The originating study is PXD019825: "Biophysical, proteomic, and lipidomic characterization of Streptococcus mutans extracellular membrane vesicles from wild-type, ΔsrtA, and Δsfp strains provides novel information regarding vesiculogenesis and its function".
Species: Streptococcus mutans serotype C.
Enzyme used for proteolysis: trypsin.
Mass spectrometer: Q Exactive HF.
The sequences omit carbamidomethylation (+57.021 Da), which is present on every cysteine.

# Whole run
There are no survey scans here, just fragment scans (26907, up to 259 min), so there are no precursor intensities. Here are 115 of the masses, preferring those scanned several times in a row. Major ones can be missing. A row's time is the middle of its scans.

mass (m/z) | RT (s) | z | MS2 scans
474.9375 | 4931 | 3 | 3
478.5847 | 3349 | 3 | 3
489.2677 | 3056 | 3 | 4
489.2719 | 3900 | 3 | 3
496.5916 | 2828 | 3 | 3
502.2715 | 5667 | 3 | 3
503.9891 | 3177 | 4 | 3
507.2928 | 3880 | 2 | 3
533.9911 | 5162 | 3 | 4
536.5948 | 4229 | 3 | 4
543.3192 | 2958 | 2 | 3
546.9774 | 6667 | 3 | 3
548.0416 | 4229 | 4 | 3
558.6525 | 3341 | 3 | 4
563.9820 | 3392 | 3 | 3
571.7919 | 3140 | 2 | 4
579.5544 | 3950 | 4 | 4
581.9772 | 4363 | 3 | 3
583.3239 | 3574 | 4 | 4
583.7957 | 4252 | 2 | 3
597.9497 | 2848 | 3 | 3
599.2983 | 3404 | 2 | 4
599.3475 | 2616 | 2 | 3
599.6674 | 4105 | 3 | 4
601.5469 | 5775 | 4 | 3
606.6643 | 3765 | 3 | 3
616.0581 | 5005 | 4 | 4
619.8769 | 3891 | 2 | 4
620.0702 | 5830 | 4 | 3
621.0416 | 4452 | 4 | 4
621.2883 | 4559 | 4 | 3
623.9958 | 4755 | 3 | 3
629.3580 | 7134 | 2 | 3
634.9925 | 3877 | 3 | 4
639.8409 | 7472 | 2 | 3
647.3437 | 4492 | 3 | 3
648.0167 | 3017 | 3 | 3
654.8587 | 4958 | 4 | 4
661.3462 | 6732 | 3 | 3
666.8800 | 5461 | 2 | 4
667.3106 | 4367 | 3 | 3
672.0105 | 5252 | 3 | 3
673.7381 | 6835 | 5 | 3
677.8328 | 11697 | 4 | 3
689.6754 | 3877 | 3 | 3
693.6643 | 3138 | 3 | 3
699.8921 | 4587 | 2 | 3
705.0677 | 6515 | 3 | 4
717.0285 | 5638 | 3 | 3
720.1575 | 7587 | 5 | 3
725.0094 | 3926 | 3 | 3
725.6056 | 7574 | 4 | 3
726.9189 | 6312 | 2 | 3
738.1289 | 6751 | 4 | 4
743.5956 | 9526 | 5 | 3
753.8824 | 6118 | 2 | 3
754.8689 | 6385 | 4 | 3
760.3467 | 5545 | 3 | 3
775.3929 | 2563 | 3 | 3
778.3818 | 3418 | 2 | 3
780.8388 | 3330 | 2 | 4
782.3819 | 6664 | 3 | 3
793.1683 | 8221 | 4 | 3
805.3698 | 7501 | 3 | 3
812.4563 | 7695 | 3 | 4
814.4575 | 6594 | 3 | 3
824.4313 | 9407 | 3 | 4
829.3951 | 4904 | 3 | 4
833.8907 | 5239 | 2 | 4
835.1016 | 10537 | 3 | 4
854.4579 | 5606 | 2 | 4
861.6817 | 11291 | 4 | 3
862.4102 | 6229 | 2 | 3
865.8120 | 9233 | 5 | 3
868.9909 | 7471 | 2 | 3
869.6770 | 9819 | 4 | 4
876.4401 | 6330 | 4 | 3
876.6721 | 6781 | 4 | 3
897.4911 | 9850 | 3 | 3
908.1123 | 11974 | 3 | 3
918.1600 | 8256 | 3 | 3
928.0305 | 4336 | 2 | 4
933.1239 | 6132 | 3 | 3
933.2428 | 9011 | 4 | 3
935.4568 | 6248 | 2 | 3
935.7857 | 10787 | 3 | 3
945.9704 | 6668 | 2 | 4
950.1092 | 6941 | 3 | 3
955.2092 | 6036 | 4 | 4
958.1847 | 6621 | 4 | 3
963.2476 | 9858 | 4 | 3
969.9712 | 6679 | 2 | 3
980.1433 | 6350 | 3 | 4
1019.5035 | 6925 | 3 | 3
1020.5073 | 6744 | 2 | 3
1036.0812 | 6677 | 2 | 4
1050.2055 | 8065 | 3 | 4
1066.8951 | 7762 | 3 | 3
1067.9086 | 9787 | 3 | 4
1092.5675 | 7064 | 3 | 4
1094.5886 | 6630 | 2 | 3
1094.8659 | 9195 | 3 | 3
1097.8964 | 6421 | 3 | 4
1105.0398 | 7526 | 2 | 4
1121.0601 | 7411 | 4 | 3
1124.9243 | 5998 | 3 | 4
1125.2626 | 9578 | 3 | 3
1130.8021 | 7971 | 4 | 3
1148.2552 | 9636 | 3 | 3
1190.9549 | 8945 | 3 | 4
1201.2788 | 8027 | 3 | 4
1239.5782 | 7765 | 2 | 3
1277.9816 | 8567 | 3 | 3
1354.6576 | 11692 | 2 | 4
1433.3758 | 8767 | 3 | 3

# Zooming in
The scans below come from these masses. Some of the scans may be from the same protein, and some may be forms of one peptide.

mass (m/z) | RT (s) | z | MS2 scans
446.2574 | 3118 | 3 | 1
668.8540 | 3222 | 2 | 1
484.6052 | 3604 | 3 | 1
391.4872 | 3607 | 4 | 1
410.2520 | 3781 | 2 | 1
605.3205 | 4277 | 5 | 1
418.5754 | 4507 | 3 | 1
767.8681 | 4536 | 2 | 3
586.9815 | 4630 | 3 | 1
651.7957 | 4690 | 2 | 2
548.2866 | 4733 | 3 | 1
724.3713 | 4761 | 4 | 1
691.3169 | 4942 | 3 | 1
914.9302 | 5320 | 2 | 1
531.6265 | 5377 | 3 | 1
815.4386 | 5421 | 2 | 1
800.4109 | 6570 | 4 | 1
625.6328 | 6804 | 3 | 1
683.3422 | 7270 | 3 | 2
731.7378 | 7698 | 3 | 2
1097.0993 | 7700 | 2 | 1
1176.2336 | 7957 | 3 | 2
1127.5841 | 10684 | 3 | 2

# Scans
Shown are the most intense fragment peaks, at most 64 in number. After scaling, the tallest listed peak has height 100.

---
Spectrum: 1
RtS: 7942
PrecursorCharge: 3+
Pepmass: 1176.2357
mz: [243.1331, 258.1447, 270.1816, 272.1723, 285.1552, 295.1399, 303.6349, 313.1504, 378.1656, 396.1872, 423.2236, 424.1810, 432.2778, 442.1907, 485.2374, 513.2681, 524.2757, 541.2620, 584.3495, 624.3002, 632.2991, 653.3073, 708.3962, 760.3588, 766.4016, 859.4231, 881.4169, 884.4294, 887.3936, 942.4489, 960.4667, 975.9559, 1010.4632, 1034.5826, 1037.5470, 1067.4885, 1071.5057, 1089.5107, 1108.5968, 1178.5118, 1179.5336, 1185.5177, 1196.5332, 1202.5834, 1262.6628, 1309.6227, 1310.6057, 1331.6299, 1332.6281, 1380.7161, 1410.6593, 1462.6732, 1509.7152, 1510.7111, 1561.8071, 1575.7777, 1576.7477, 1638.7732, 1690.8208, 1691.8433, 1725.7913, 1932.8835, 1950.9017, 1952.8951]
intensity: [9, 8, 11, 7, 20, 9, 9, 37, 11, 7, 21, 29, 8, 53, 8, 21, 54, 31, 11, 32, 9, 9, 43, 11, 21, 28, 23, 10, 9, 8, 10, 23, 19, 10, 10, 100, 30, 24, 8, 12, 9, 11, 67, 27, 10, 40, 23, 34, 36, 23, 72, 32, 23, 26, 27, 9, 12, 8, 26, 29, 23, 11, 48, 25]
Match: no confident match

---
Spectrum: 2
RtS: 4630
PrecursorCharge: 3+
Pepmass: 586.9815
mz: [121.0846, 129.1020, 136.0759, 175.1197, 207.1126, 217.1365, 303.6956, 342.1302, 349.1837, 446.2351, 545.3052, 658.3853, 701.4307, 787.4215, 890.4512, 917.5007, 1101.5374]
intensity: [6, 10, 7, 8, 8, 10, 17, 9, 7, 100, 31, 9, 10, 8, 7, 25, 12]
Match: MLDKIELEEIVPSSR, 0.90
From: ATP-binding cassette domain-containing protein (IGS65_007565, A0AAX1K2G8)
Peak assignments: 446.24 y4, 545.31 y5, 1101.54 b9, 217.14 a2, 658.39 y6, 175.12 y1, 787.42 y7, 349.18 y3

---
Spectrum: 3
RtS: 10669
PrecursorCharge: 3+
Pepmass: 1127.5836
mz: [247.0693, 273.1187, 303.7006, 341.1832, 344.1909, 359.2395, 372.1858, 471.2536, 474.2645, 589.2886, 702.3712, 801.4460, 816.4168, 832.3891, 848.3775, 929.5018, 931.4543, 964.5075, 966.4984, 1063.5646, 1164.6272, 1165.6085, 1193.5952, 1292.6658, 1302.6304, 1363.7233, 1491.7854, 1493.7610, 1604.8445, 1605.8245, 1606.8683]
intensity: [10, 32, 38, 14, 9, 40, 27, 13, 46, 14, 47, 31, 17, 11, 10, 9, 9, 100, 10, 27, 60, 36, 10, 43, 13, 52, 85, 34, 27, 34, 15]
Match: SGQVVDFDPDKIYQAILGAAQTVYVLDDALR, 0.99
From: ATP-cone domain-containing protein (IGS65_003270, A0AAX1K463)
Peak assignments: 964.51 y8, 1491.79 y14, 1164.63 y10, 1363.72 y12, 702.37 y6, 474.26 y4, 1292.67 y11, 359.24 y3, 273.12 b3, 801.45 y7, 1604.84 y15, 1063.56 y9, 372.19 b4, 589.29 y5, 341.18 PDK internal, 471.25 b5, 832.39 b15^2+, 848.38 b8, 344.19 a4

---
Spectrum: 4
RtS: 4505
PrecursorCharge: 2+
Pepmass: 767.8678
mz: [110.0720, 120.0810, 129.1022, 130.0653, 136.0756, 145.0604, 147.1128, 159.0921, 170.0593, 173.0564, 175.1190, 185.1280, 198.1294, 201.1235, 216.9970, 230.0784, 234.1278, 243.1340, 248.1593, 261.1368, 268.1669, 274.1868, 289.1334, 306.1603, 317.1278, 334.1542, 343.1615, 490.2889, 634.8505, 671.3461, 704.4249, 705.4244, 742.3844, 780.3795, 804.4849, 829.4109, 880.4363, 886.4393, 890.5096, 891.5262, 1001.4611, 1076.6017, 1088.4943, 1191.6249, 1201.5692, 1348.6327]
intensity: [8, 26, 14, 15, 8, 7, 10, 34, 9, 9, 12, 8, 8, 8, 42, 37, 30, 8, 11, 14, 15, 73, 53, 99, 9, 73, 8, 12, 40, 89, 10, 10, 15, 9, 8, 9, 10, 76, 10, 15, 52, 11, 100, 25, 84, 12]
Match: WFLSN[Deamidated]GSAPGQDVR, 0.99
From: Valine--tRNA ligase (valS, Q8DSL1)
Peak assignments: 1088.49 y11, 306.16 a2, 671.35 y6, 1201.57 y12, 886.44 y9, 334.15 b2, 274.19 y2, 1001.46 y10, 159.09 imm. W, 120.08 imm. F, 742.38 y7, 175.12 y1, 1348.63 y13, 829.41 y8, 173.06 N[Deamidated]G internal, 343.16 QDV internal, 201.12 LS internal, 145.06 GS internal

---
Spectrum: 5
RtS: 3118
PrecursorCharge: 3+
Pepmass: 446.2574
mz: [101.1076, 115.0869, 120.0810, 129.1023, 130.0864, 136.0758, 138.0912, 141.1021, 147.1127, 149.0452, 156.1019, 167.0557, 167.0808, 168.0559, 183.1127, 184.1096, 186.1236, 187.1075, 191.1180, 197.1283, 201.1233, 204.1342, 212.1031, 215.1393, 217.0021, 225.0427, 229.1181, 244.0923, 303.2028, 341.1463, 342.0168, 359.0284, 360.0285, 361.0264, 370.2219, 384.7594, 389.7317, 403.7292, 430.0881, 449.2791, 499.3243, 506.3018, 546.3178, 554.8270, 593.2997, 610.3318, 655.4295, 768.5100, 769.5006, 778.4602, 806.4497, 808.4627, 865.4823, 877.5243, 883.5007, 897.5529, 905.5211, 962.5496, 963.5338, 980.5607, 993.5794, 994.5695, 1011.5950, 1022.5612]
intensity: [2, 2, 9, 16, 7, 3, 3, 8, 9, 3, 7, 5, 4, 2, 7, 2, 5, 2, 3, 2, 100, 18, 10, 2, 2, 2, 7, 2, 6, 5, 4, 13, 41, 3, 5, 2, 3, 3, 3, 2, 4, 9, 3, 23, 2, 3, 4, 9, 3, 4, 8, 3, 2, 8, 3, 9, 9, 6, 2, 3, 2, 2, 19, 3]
Match: DLPNELRPVVGK, 0.99
From: Phenylalanine--tRNA ligase alpha subunit (pheS, Q8CWX1)
Peak assignments: 201.12 a2, 554.83 y10^2+, 1011.60 y9, 204.13 y2, 129.10 y1-18, 212.10 PN internal, 897.55 y8, 147.11 y1, 506.30 y9^2+, 768.51 y7, 130.09 y1-17, 229.12 b2, 303.20 y3, 186.12 y2-18, 341.15 PNE internal, 370.22 y10^3+, 655.43 y6, 499.32 y5, 546.32 y10-17^2+, 610.33 PNELR internal, 994.57 y9-17, 384.76 y7^2+, 449.28 y8^2+, 184.11 PN-28 internal, 187.11 y2-17, 197.13 PV internal, 993.58 y9-18, 244.09 NE internal, 101.11 imm. K

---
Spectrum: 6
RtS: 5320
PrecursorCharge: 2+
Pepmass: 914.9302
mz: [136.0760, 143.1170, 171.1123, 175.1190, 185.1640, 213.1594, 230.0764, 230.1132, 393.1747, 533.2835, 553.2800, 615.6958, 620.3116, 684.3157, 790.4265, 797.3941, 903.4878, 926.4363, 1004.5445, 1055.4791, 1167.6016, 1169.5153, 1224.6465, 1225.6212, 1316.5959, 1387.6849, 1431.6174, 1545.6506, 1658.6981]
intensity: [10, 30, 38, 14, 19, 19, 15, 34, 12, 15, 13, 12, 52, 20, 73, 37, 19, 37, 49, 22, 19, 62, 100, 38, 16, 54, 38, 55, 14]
Match: AVINDFNEELMNTYR, 0.99
From: Site-specific DNA-methyltransferase (adenine-specific) (dam, Q8DVI4)
Peak assignments: 1169.52 y9, 1545.65 y12, 171.11 b2, 1431.62 y11, 797.39 y6, 926.44 y7, 143.12 a2, 1055.48 y8, 684.32 y5, 185.16 VI-28 internal, 213.16 VI internal, 1316.60 y10, 230.08 ND internal, 175.12 y1, 553.28 y4, 136.08 imm. Y

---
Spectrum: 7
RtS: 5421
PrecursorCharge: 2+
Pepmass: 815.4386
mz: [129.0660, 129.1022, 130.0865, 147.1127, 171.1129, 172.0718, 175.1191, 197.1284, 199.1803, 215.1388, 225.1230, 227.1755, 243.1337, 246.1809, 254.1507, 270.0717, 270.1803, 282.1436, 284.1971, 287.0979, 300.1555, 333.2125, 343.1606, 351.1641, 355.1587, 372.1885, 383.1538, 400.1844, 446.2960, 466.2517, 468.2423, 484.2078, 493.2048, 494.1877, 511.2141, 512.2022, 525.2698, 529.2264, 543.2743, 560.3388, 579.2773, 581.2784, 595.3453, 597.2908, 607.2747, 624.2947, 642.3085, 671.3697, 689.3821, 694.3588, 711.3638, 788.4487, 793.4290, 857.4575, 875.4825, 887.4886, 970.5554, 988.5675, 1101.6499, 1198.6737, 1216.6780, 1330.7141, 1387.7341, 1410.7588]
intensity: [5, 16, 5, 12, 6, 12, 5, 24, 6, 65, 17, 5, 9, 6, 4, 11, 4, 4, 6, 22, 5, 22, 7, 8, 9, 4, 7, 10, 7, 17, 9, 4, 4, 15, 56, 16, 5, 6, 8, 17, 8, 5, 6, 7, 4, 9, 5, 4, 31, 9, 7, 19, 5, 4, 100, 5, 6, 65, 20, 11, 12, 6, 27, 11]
Match: EIGNDLLSVENLSVK, 0.99
From: ATP-binding cassette domain-containing protein (IGS65_007565, A0AAX1K2G8)
Peak assignments: 875.48 y8, 988.57 y9, 215.14 a2, 511.21 b5-18, 689.38 y6, 1387.73 y13, 333.21 y3, 287.10 GND internal, 1101.65 y10, 788.45 y7, 225.12 b2-18, 560.34 y5, 512.20 b5-17, 129.10 y1-18, 1216.68 y11, 172.07 GN internal, 147.11 y1, 1198.67 y11-18, 400.18 IGND internal, 243.13 b2, 624.29 b6-18, 446.30 y4, 343.16 NDL internal, 171.11 IG internal, 246.18 y2, 199.18 LL-28 internal, 529.23 b5, 970.56 y9-18, 1330.71 y12, 300.16 b3, 227.18 LL internal, 130.09 y1-17, 642.31 b6, 282.14 b3-18, 671.37 y6-18

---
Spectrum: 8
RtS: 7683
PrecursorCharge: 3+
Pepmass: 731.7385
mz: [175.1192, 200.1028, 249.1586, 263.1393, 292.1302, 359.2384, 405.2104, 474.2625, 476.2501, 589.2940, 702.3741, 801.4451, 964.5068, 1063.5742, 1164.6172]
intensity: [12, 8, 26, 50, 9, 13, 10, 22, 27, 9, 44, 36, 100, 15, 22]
Against scan 3, the neutral mass is about 1187.54 Da lighter. Shared peaks include that scan's y3, y4, y5, y6, y7, y8, y9 and y10.
Match: IYQAILGAAQTVYVLDDALR, 0.99
From: ATP-cone domain-containing protein (IGS65_003270, A0AAX1K463)
Peak assignments: 964.51 y8, 263.14 VY internal, 702.37 y6, 801.45 y7, 476.25 b4, 249.16 a2, 474.26 y4, 1164.62 y10, 1063.57 y9, 359.24 y3, 175.12 y1, 405.21 b3, 589.29 y5, 292.13 YQ internal, 200.10 QA internal

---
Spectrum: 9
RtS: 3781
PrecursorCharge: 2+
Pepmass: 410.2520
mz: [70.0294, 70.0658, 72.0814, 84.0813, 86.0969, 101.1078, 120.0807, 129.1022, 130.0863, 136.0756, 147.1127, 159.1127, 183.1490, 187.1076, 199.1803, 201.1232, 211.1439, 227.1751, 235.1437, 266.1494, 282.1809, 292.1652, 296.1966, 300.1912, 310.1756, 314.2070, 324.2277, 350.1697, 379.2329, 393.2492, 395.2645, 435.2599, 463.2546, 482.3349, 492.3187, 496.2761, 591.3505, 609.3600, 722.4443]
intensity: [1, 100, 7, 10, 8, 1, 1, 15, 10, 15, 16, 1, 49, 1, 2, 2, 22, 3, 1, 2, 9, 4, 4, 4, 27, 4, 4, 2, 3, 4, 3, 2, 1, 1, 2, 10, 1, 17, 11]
Match: unidentified

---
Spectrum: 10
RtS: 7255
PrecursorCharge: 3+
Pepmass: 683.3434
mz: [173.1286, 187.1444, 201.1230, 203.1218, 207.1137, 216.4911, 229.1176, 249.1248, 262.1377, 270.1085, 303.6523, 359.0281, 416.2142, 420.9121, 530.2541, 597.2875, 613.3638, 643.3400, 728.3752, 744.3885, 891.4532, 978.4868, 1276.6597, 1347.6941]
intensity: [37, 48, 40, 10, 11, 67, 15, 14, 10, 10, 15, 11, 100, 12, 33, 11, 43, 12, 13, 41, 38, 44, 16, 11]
Match: IDGESILDNISFTLNPGDK, 0.99
From: ATP-binding cassette domain-containing protein (IGS65_007565, A0AAX1K2G8)
Peak assignments: 416.21 y4, 978.49 y9, 744.39 y7, 201.12 a2, 891.45 y8, 530.25 y5, 229.12 b2, 249.12 FT internal, 728.38 b7, 643.34 y6, 597.29 b6-18, 262.14 y2, 270.11 PGD internal

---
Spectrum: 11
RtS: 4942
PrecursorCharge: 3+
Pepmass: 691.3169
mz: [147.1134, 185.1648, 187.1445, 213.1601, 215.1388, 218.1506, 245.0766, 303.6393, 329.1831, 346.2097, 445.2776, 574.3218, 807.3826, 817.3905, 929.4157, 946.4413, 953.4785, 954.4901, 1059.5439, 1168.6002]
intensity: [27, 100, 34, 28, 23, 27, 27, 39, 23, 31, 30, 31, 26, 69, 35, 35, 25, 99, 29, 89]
Match: IDETYDEFLENEEVQAK, 0.99
From: ATP-binding cassette domain-containing protein (IGS65_007565, A0AAX1K2G8)
Peak assignments: 946.44 y8, 929.42 y8-17, 574.32 y5, 346.21 y3, 445.28 y4, 1059.54 y9, 147.11 y1, 245.08 DE internal, 218.15 y2, 807.38 y13^2+, 329.18 y3-17

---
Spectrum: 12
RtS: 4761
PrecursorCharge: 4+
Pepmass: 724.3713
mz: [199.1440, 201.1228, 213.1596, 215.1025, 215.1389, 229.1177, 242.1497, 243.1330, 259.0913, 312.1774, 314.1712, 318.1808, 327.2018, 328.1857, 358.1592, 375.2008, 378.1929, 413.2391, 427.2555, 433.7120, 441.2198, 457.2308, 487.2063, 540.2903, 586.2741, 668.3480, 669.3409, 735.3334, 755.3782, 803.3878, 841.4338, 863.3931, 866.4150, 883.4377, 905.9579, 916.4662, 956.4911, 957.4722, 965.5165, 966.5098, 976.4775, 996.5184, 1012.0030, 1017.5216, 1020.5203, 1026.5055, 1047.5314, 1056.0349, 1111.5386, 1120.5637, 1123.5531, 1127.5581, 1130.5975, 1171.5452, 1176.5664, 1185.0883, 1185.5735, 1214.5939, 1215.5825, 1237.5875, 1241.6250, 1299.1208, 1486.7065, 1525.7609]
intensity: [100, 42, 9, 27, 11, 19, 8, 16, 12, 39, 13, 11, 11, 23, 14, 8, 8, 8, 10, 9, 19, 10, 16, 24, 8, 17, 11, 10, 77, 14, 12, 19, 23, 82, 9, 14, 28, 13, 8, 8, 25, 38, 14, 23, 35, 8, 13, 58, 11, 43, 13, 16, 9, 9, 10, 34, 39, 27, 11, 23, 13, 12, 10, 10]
Match: VVVDLEEAQTERPTISMIQSQVEHR, 0.99
From: ATP-cone domain-containing protein (IGS65_003270, A0AAX1K463)
Peak assignments: 199.14 b2, 883.44 y7, 755.38 y6, 1056.03 y18^2+, 1120.56 y19^2+, 201.12 IS internal, 312.18 y2, 996.52 y8, 1020.52 y17^2+, 1185.09 y20^2+, 956.49 y16^2+, 215.10 VD internal, 1214.59 y10, 540.29 y4, 866.42 y22^3+, 328.19 VDL internal, 441.22 y3, 229.12 DL internal, 668.35 y5, 1127.56 y9, 243.13 LE internal, 487.21 DLEE internal, 358.16 DLE internal, 1012.00 y17-17^2+, 314.17 VVD internal, 1047.53 y18-17^2+, 1241.63 y21^2+, 841.43 y14^2+, 259.09 EE internal, 1299.12 y22^2+, 215.14 TI internal, 1111.54 y19-18^2+, 427.26 VVDL internal, 1525.76 y13, 1176.57 y20-17^2+, 457.23 VDLE internal, 433.71 y7-17^2+, 905.96 y15^2+, 378.19 y6^2+, 413.24 b4, 242.15 IQ internal

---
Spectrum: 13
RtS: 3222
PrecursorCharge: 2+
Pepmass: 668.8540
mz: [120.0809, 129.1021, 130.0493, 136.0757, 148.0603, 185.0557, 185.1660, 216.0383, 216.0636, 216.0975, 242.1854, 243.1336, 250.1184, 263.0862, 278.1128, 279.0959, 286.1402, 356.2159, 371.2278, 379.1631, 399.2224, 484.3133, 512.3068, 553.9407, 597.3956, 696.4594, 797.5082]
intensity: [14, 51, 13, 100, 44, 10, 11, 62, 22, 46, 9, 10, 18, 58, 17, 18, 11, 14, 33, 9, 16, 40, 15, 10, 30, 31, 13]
Match: IKEIIVTNYDE, 0.99
From: Site-specific DNA-methyltransferase (adenine-specific) (dam, Q8DVI4)
Peak assignments: 136.08 imm. Y, 263.09 y2, 216.10 TN internal, 148.06 y1, 484.31 b4, 371.23 b3, 696.46 b6, 597.40 b5, 250.12 NY-28 internal, 279.10 YD internal, 278.11 NY internal, 356.22 EII internal, 797.51 b7, 130.05 y1-18, 243.13 EI internal, 379.16 TNY internal, 242.19 b2

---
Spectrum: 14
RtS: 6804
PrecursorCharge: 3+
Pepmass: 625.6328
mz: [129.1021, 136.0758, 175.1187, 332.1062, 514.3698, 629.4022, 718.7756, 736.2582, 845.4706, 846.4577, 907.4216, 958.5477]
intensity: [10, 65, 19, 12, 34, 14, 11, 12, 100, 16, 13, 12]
Match: DM[Oxidation]QDTFYISEDILLR, 0.90
From: Phenylalanine--tRNA ligase alpha subunit (pheS, Q8CWX1)
Peak assignments: 845.47 y7, 136.08 imm. Y, 514.37 y4, 175.12 y1, 629.40 y5, 736.26 b6-18, 332.11 SED internal, 958.55 y8

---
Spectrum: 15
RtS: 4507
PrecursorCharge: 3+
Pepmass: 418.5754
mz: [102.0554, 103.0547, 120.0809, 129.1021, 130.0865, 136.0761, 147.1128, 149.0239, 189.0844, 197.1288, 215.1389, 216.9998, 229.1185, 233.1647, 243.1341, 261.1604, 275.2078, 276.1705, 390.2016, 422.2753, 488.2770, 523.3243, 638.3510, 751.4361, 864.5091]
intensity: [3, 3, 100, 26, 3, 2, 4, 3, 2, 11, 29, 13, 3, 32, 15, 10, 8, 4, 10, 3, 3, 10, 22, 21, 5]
Match: FLEIIDTFKK, 0.99
From: GIY-YIG domain-containing protein (SMU_621c, Q8DV84)
Peak assignments: 120.08 imm. F, 233.16 a2, 215.14 LE-28 internal, 129.10 y1-18, 638.35 y5, 751.44 y6, 243.13 LE internal, 261.16 b2, 390.20 b3, 523.32 y4, 275.21 y2, 147.11 y1, 276.17 FK internal, 229.12 ID internal, 102.06 imm. E, 422.28 y3, 130.09 y1-17, 488.28 y8-18^2+

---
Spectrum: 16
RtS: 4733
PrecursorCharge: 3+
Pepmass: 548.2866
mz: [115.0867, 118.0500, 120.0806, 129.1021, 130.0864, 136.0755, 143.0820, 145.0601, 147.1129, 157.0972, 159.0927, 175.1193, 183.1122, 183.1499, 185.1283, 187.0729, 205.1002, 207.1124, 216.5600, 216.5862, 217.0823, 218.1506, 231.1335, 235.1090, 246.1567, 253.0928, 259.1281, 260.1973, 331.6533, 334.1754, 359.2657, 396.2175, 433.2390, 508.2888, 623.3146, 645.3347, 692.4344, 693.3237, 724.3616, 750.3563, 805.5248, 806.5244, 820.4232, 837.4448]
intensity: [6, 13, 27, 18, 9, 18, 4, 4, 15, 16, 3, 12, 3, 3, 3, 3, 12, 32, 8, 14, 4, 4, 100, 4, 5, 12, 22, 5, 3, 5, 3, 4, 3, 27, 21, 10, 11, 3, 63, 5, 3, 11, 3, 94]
Match: unidentified

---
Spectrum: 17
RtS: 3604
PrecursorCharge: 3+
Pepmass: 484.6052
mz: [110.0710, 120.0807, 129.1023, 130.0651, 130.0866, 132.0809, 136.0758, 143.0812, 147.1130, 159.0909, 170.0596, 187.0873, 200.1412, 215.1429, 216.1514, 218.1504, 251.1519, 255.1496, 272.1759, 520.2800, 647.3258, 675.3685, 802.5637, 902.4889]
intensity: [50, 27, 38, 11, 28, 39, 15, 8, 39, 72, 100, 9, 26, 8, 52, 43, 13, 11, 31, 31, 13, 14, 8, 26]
Match: WILHNLNETIAK, 0.90
From: Valine--tRNA ligase (valS, Q8DSL1)
Peak assignments: 159.09 imm. W, 110.07 imm. H, 218.15 y2, 147.11 y1, 129.10 y1-18, 520.28 y9^2+, 272.18 a2, 130.09 y1-17, 200.14 y2-18, 902.49 y8, 675.37 y6, 647.33 b5-17, 251.15 LH internal

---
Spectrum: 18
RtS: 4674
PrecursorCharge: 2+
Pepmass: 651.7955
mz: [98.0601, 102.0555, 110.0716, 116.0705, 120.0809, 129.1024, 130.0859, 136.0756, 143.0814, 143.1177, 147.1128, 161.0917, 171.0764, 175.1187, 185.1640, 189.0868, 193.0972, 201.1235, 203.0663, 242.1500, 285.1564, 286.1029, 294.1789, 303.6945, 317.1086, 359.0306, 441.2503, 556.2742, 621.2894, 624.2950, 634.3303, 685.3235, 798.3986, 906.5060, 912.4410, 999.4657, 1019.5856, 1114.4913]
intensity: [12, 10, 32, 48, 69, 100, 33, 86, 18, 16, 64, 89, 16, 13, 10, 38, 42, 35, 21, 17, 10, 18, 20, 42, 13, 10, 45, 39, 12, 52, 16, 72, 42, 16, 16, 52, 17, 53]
Match: TSDSNLEDFFK, 0.99
From: Valine--tRNA ligase (valS, Q8DSL1)
Peak assignments: 129.10 y1-18, 161.09 a2, 685.32 y5, 120.08 imm. F, 147.11 y1, 1114.49 y9, 999.47 y8, 441.25 y3, 798.40 y6, 556.27 y4, 189.09 b2, 130.09 y1-17, 203.07 SD internal, 294.18 y2, 286.10 b3-18, 912.44 y7, 171.08 b2-18, 317.11 DSN internal, 102.06 imm. E

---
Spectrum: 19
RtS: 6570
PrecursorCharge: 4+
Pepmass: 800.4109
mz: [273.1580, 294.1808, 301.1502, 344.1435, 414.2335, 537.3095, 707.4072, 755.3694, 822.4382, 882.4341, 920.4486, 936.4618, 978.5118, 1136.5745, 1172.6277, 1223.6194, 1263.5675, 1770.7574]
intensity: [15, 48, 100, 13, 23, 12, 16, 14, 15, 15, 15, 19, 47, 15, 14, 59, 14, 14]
Match: SNVLVLDDPTNHLDLESISSLNDGLKDFK, 0.90
From: ATP-binding cassette domain-containing protein (IGS65_007565, A0AAX1K2G8)
Peak assignments: 301.15 b3, 1223.62 y11, 294.18 y2, 414.23 b4, 936.46 y8, 707.41 y6, 882.43 y16-17^2+, 273.16 a3, 822.44 y7, 1136.57 y10, 344.14 LDD internal, 537.31 y4

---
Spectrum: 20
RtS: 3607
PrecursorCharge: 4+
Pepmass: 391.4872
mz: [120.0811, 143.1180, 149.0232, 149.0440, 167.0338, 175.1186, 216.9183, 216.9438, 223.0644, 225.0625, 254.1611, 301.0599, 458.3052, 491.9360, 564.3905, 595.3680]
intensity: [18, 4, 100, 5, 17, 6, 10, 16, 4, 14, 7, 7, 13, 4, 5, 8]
Match: RPFQNVLIHGLIR, 0.90
From: Valine--tRNA ligase (valS, Q8DSL1)
Peak assignments: 120.08 imm. F, 458.31 y4, 595.37 y5, 254.16 b2, 175.12 y1

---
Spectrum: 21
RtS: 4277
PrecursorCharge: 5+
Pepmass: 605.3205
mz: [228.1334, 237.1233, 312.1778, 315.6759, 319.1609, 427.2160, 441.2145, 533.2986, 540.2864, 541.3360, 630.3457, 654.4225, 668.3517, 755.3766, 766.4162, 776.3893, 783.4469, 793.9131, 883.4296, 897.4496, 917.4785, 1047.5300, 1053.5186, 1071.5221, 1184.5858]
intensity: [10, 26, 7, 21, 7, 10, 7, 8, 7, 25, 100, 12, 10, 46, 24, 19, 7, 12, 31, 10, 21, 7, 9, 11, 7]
Compared with scan 12, the neutral mass is about 128.11 Da heavier. Shared peaks include that scan's y2, y3, y4, y5, y6 and y7. Shifted by that mass: scan 12's b4 to 541.34 (b5 here).
Match: KVVVDLEEAQTERPTISMIQSQVEHR, 0.90
From: ATP-cone domain-containing protein (IGS65_003270, A0AAX1K463)
Peak assignments: 755.38 y6, 883.43 y7, 541.34 b5, 654.42 b6, 897.45 y15-17^2+, 668.35 y5, 783.45 b7, 312.18 y2, 1047.53 y18-17^2+, 540.29 y4, 441.21 y3
Probably co-isolated: NIDRPGLMSSLPTIDGK (3+), giving 228.13 b2, 319.16 y3, 630.35 y6, 766.42 b7, 1071.52 b10

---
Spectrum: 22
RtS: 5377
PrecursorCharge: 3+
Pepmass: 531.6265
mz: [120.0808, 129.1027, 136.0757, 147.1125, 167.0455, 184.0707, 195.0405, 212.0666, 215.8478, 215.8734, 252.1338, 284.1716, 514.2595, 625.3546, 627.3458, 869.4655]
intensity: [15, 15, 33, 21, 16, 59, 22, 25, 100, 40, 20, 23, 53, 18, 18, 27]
Match: NNPTALIELLTEHK, 0.90
From: Site-specific DNA-methyltransferase (adenine-specific) (dam, Q8DVI4)
Peak assignments: 514.26 y4, 869.47 y7, 212.07 b2-17, 284.17 y2, 147.11 y1, 625.35 y11-18^2+, 627.35 y5, 129.10 y1-18

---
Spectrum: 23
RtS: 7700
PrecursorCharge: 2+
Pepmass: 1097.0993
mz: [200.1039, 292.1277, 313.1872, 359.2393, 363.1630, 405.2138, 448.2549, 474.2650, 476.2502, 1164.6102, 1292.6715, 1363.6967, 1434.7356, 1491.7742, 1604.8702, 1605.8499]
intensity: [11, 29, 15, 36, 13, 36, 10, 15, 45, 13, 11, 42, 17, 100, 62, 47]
Same neutral mass as scan 8, in a different charge state and at about the same time. Shared peaks include scan 8's b3, b4, y3, y4 and y10.
Match: IYQAILGAAQTVYVLDDALR, 0.99
From: ATP-cone domain-containing protein (IGS65_003270, A0AAX1K463)
Peak assignments: 1491.77 y14, 1604.87 y15, 476.25 b4, 1363.70 y12, 405.21 b3, 359.24 y3, 292.13 YQ internal, 1434.74 y13, 313.19 QAI internal, 474.27 y4, 363.16 YQA internal, 1164.61 y10, 1292.67 y11, 200.10 QA internal, 448.25 a4

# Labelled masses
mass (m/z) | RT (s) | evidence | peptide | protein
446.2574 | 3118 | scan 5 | DLPNELRPVVGK | pheS
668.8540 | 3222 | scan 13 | IKEIIVTNYDE | dam
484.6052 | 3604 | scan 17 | WILHNLNETIAK | valS
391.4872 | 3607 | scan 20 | RPFQNVLIHGLIR | valS
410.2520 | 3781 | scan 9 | unknown | -
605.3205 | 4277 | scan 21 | KVVVDLEEAQTERPTISMIQSQVEHR | ATP-cone domain-containing protein (A0AAX1K463)
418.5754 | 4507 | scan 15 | FLEIIDTFKK | GIY-YIG domain-containing protein (Q8DV84)
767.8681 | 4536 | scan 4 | WFLSN[Deamidated]GSAPGQDVR | valS
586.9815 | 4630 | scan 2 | MLDKIELEEIVPSSR | ATP-binding cassette domain-containing protein (A0AAX1K2G8)
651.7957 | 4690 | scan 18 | TSDSNLEDFFK | valS
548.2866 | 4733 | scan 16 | unknown | -
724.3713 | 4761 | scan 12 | VVVDLEEAQTERPTISMIQSQVEHR | ATP-cone domain-containing protein (A0AAX1K463)
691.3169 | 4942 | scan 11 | IDETYDEFLENEEVQAK | ATP-binding cassette domain-containing protein (A0AAX1K2G8)
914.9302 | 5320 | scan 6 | AVINDFNEELMNTYR | dam
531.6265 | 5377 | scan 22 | NNPTALIELLTEHK | dam
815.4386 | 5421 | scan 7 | EIGNDLLSVENLSVK | ATP-binding cassette domain-containing protein (A0AAX1K2G8)
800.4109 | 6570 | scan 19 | SNVLVLDDPTNHLDLESISSLNDGLKDFK | ATP-binding cassette domain-containing protein (A0AAX1K2G8)
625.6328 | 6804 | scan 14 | DM[Oxidation]QDTFYISEDILLR | pheS
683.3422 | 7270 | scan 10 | IDGESILDNISFTLNPGDK | ATP-binding cassette domain-containing protein (A0AAX1K2G8)
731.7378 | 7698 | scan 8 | IYQAILGAAQTVYVLDDALR | ATP-cone domain-containing protein (A0AAX1K463)
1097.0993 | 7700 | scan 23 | IYQAILGAAQTVYVLDDALR | ATP-cone domain-containing protein (A0AAX1K463)
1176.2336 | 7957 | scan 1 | unknown | -
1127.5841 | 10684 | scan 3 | SGQVVDFDPDKIYQAILGAAQTVYVLDDALR | ATP-cone domain-containing protein (A0AAX1K463)

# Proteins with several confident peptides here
- Scans 2, 7, 10, 11 and 19: 5 peptides of ATP-binding cassette domain-containing protein (IGS65_007565, A0AAX1K2G8). These scans cover residues 288-302, 314-347, 457-485 and 517-533 of its 539 residues.
- Scans 3, 8, 12, 21 and 23: 4 peptides of ATP-cone domain-containing protein (IGS65_003270, A0AAX1K463). These scans cover residues 7-37 and 46-71 of its 112 residues.
- Scans 4, 17, 18 and 20: 4 peptides of Valine--tRNA ligase (valS, Q8DSL1). These scans cover residues 502-514, 545-558, 612-623 and 758-768 of its 883 residues.
- Scans 5 and 14: 2 peptides of Phenylalanine--tRNA ligase alpha subunit (pheS, Q8CWX1). These scans cover residues 52-63 and 158-172 of its 347 residues.
- Scans 6, 13 and 22: 3 peptides of Site-specific DNA-methyltransferase (adenine-specific) (dam, Q8DVI4). These scans cover residues 59-73, 77-90 and 275-285 of its 285 residues.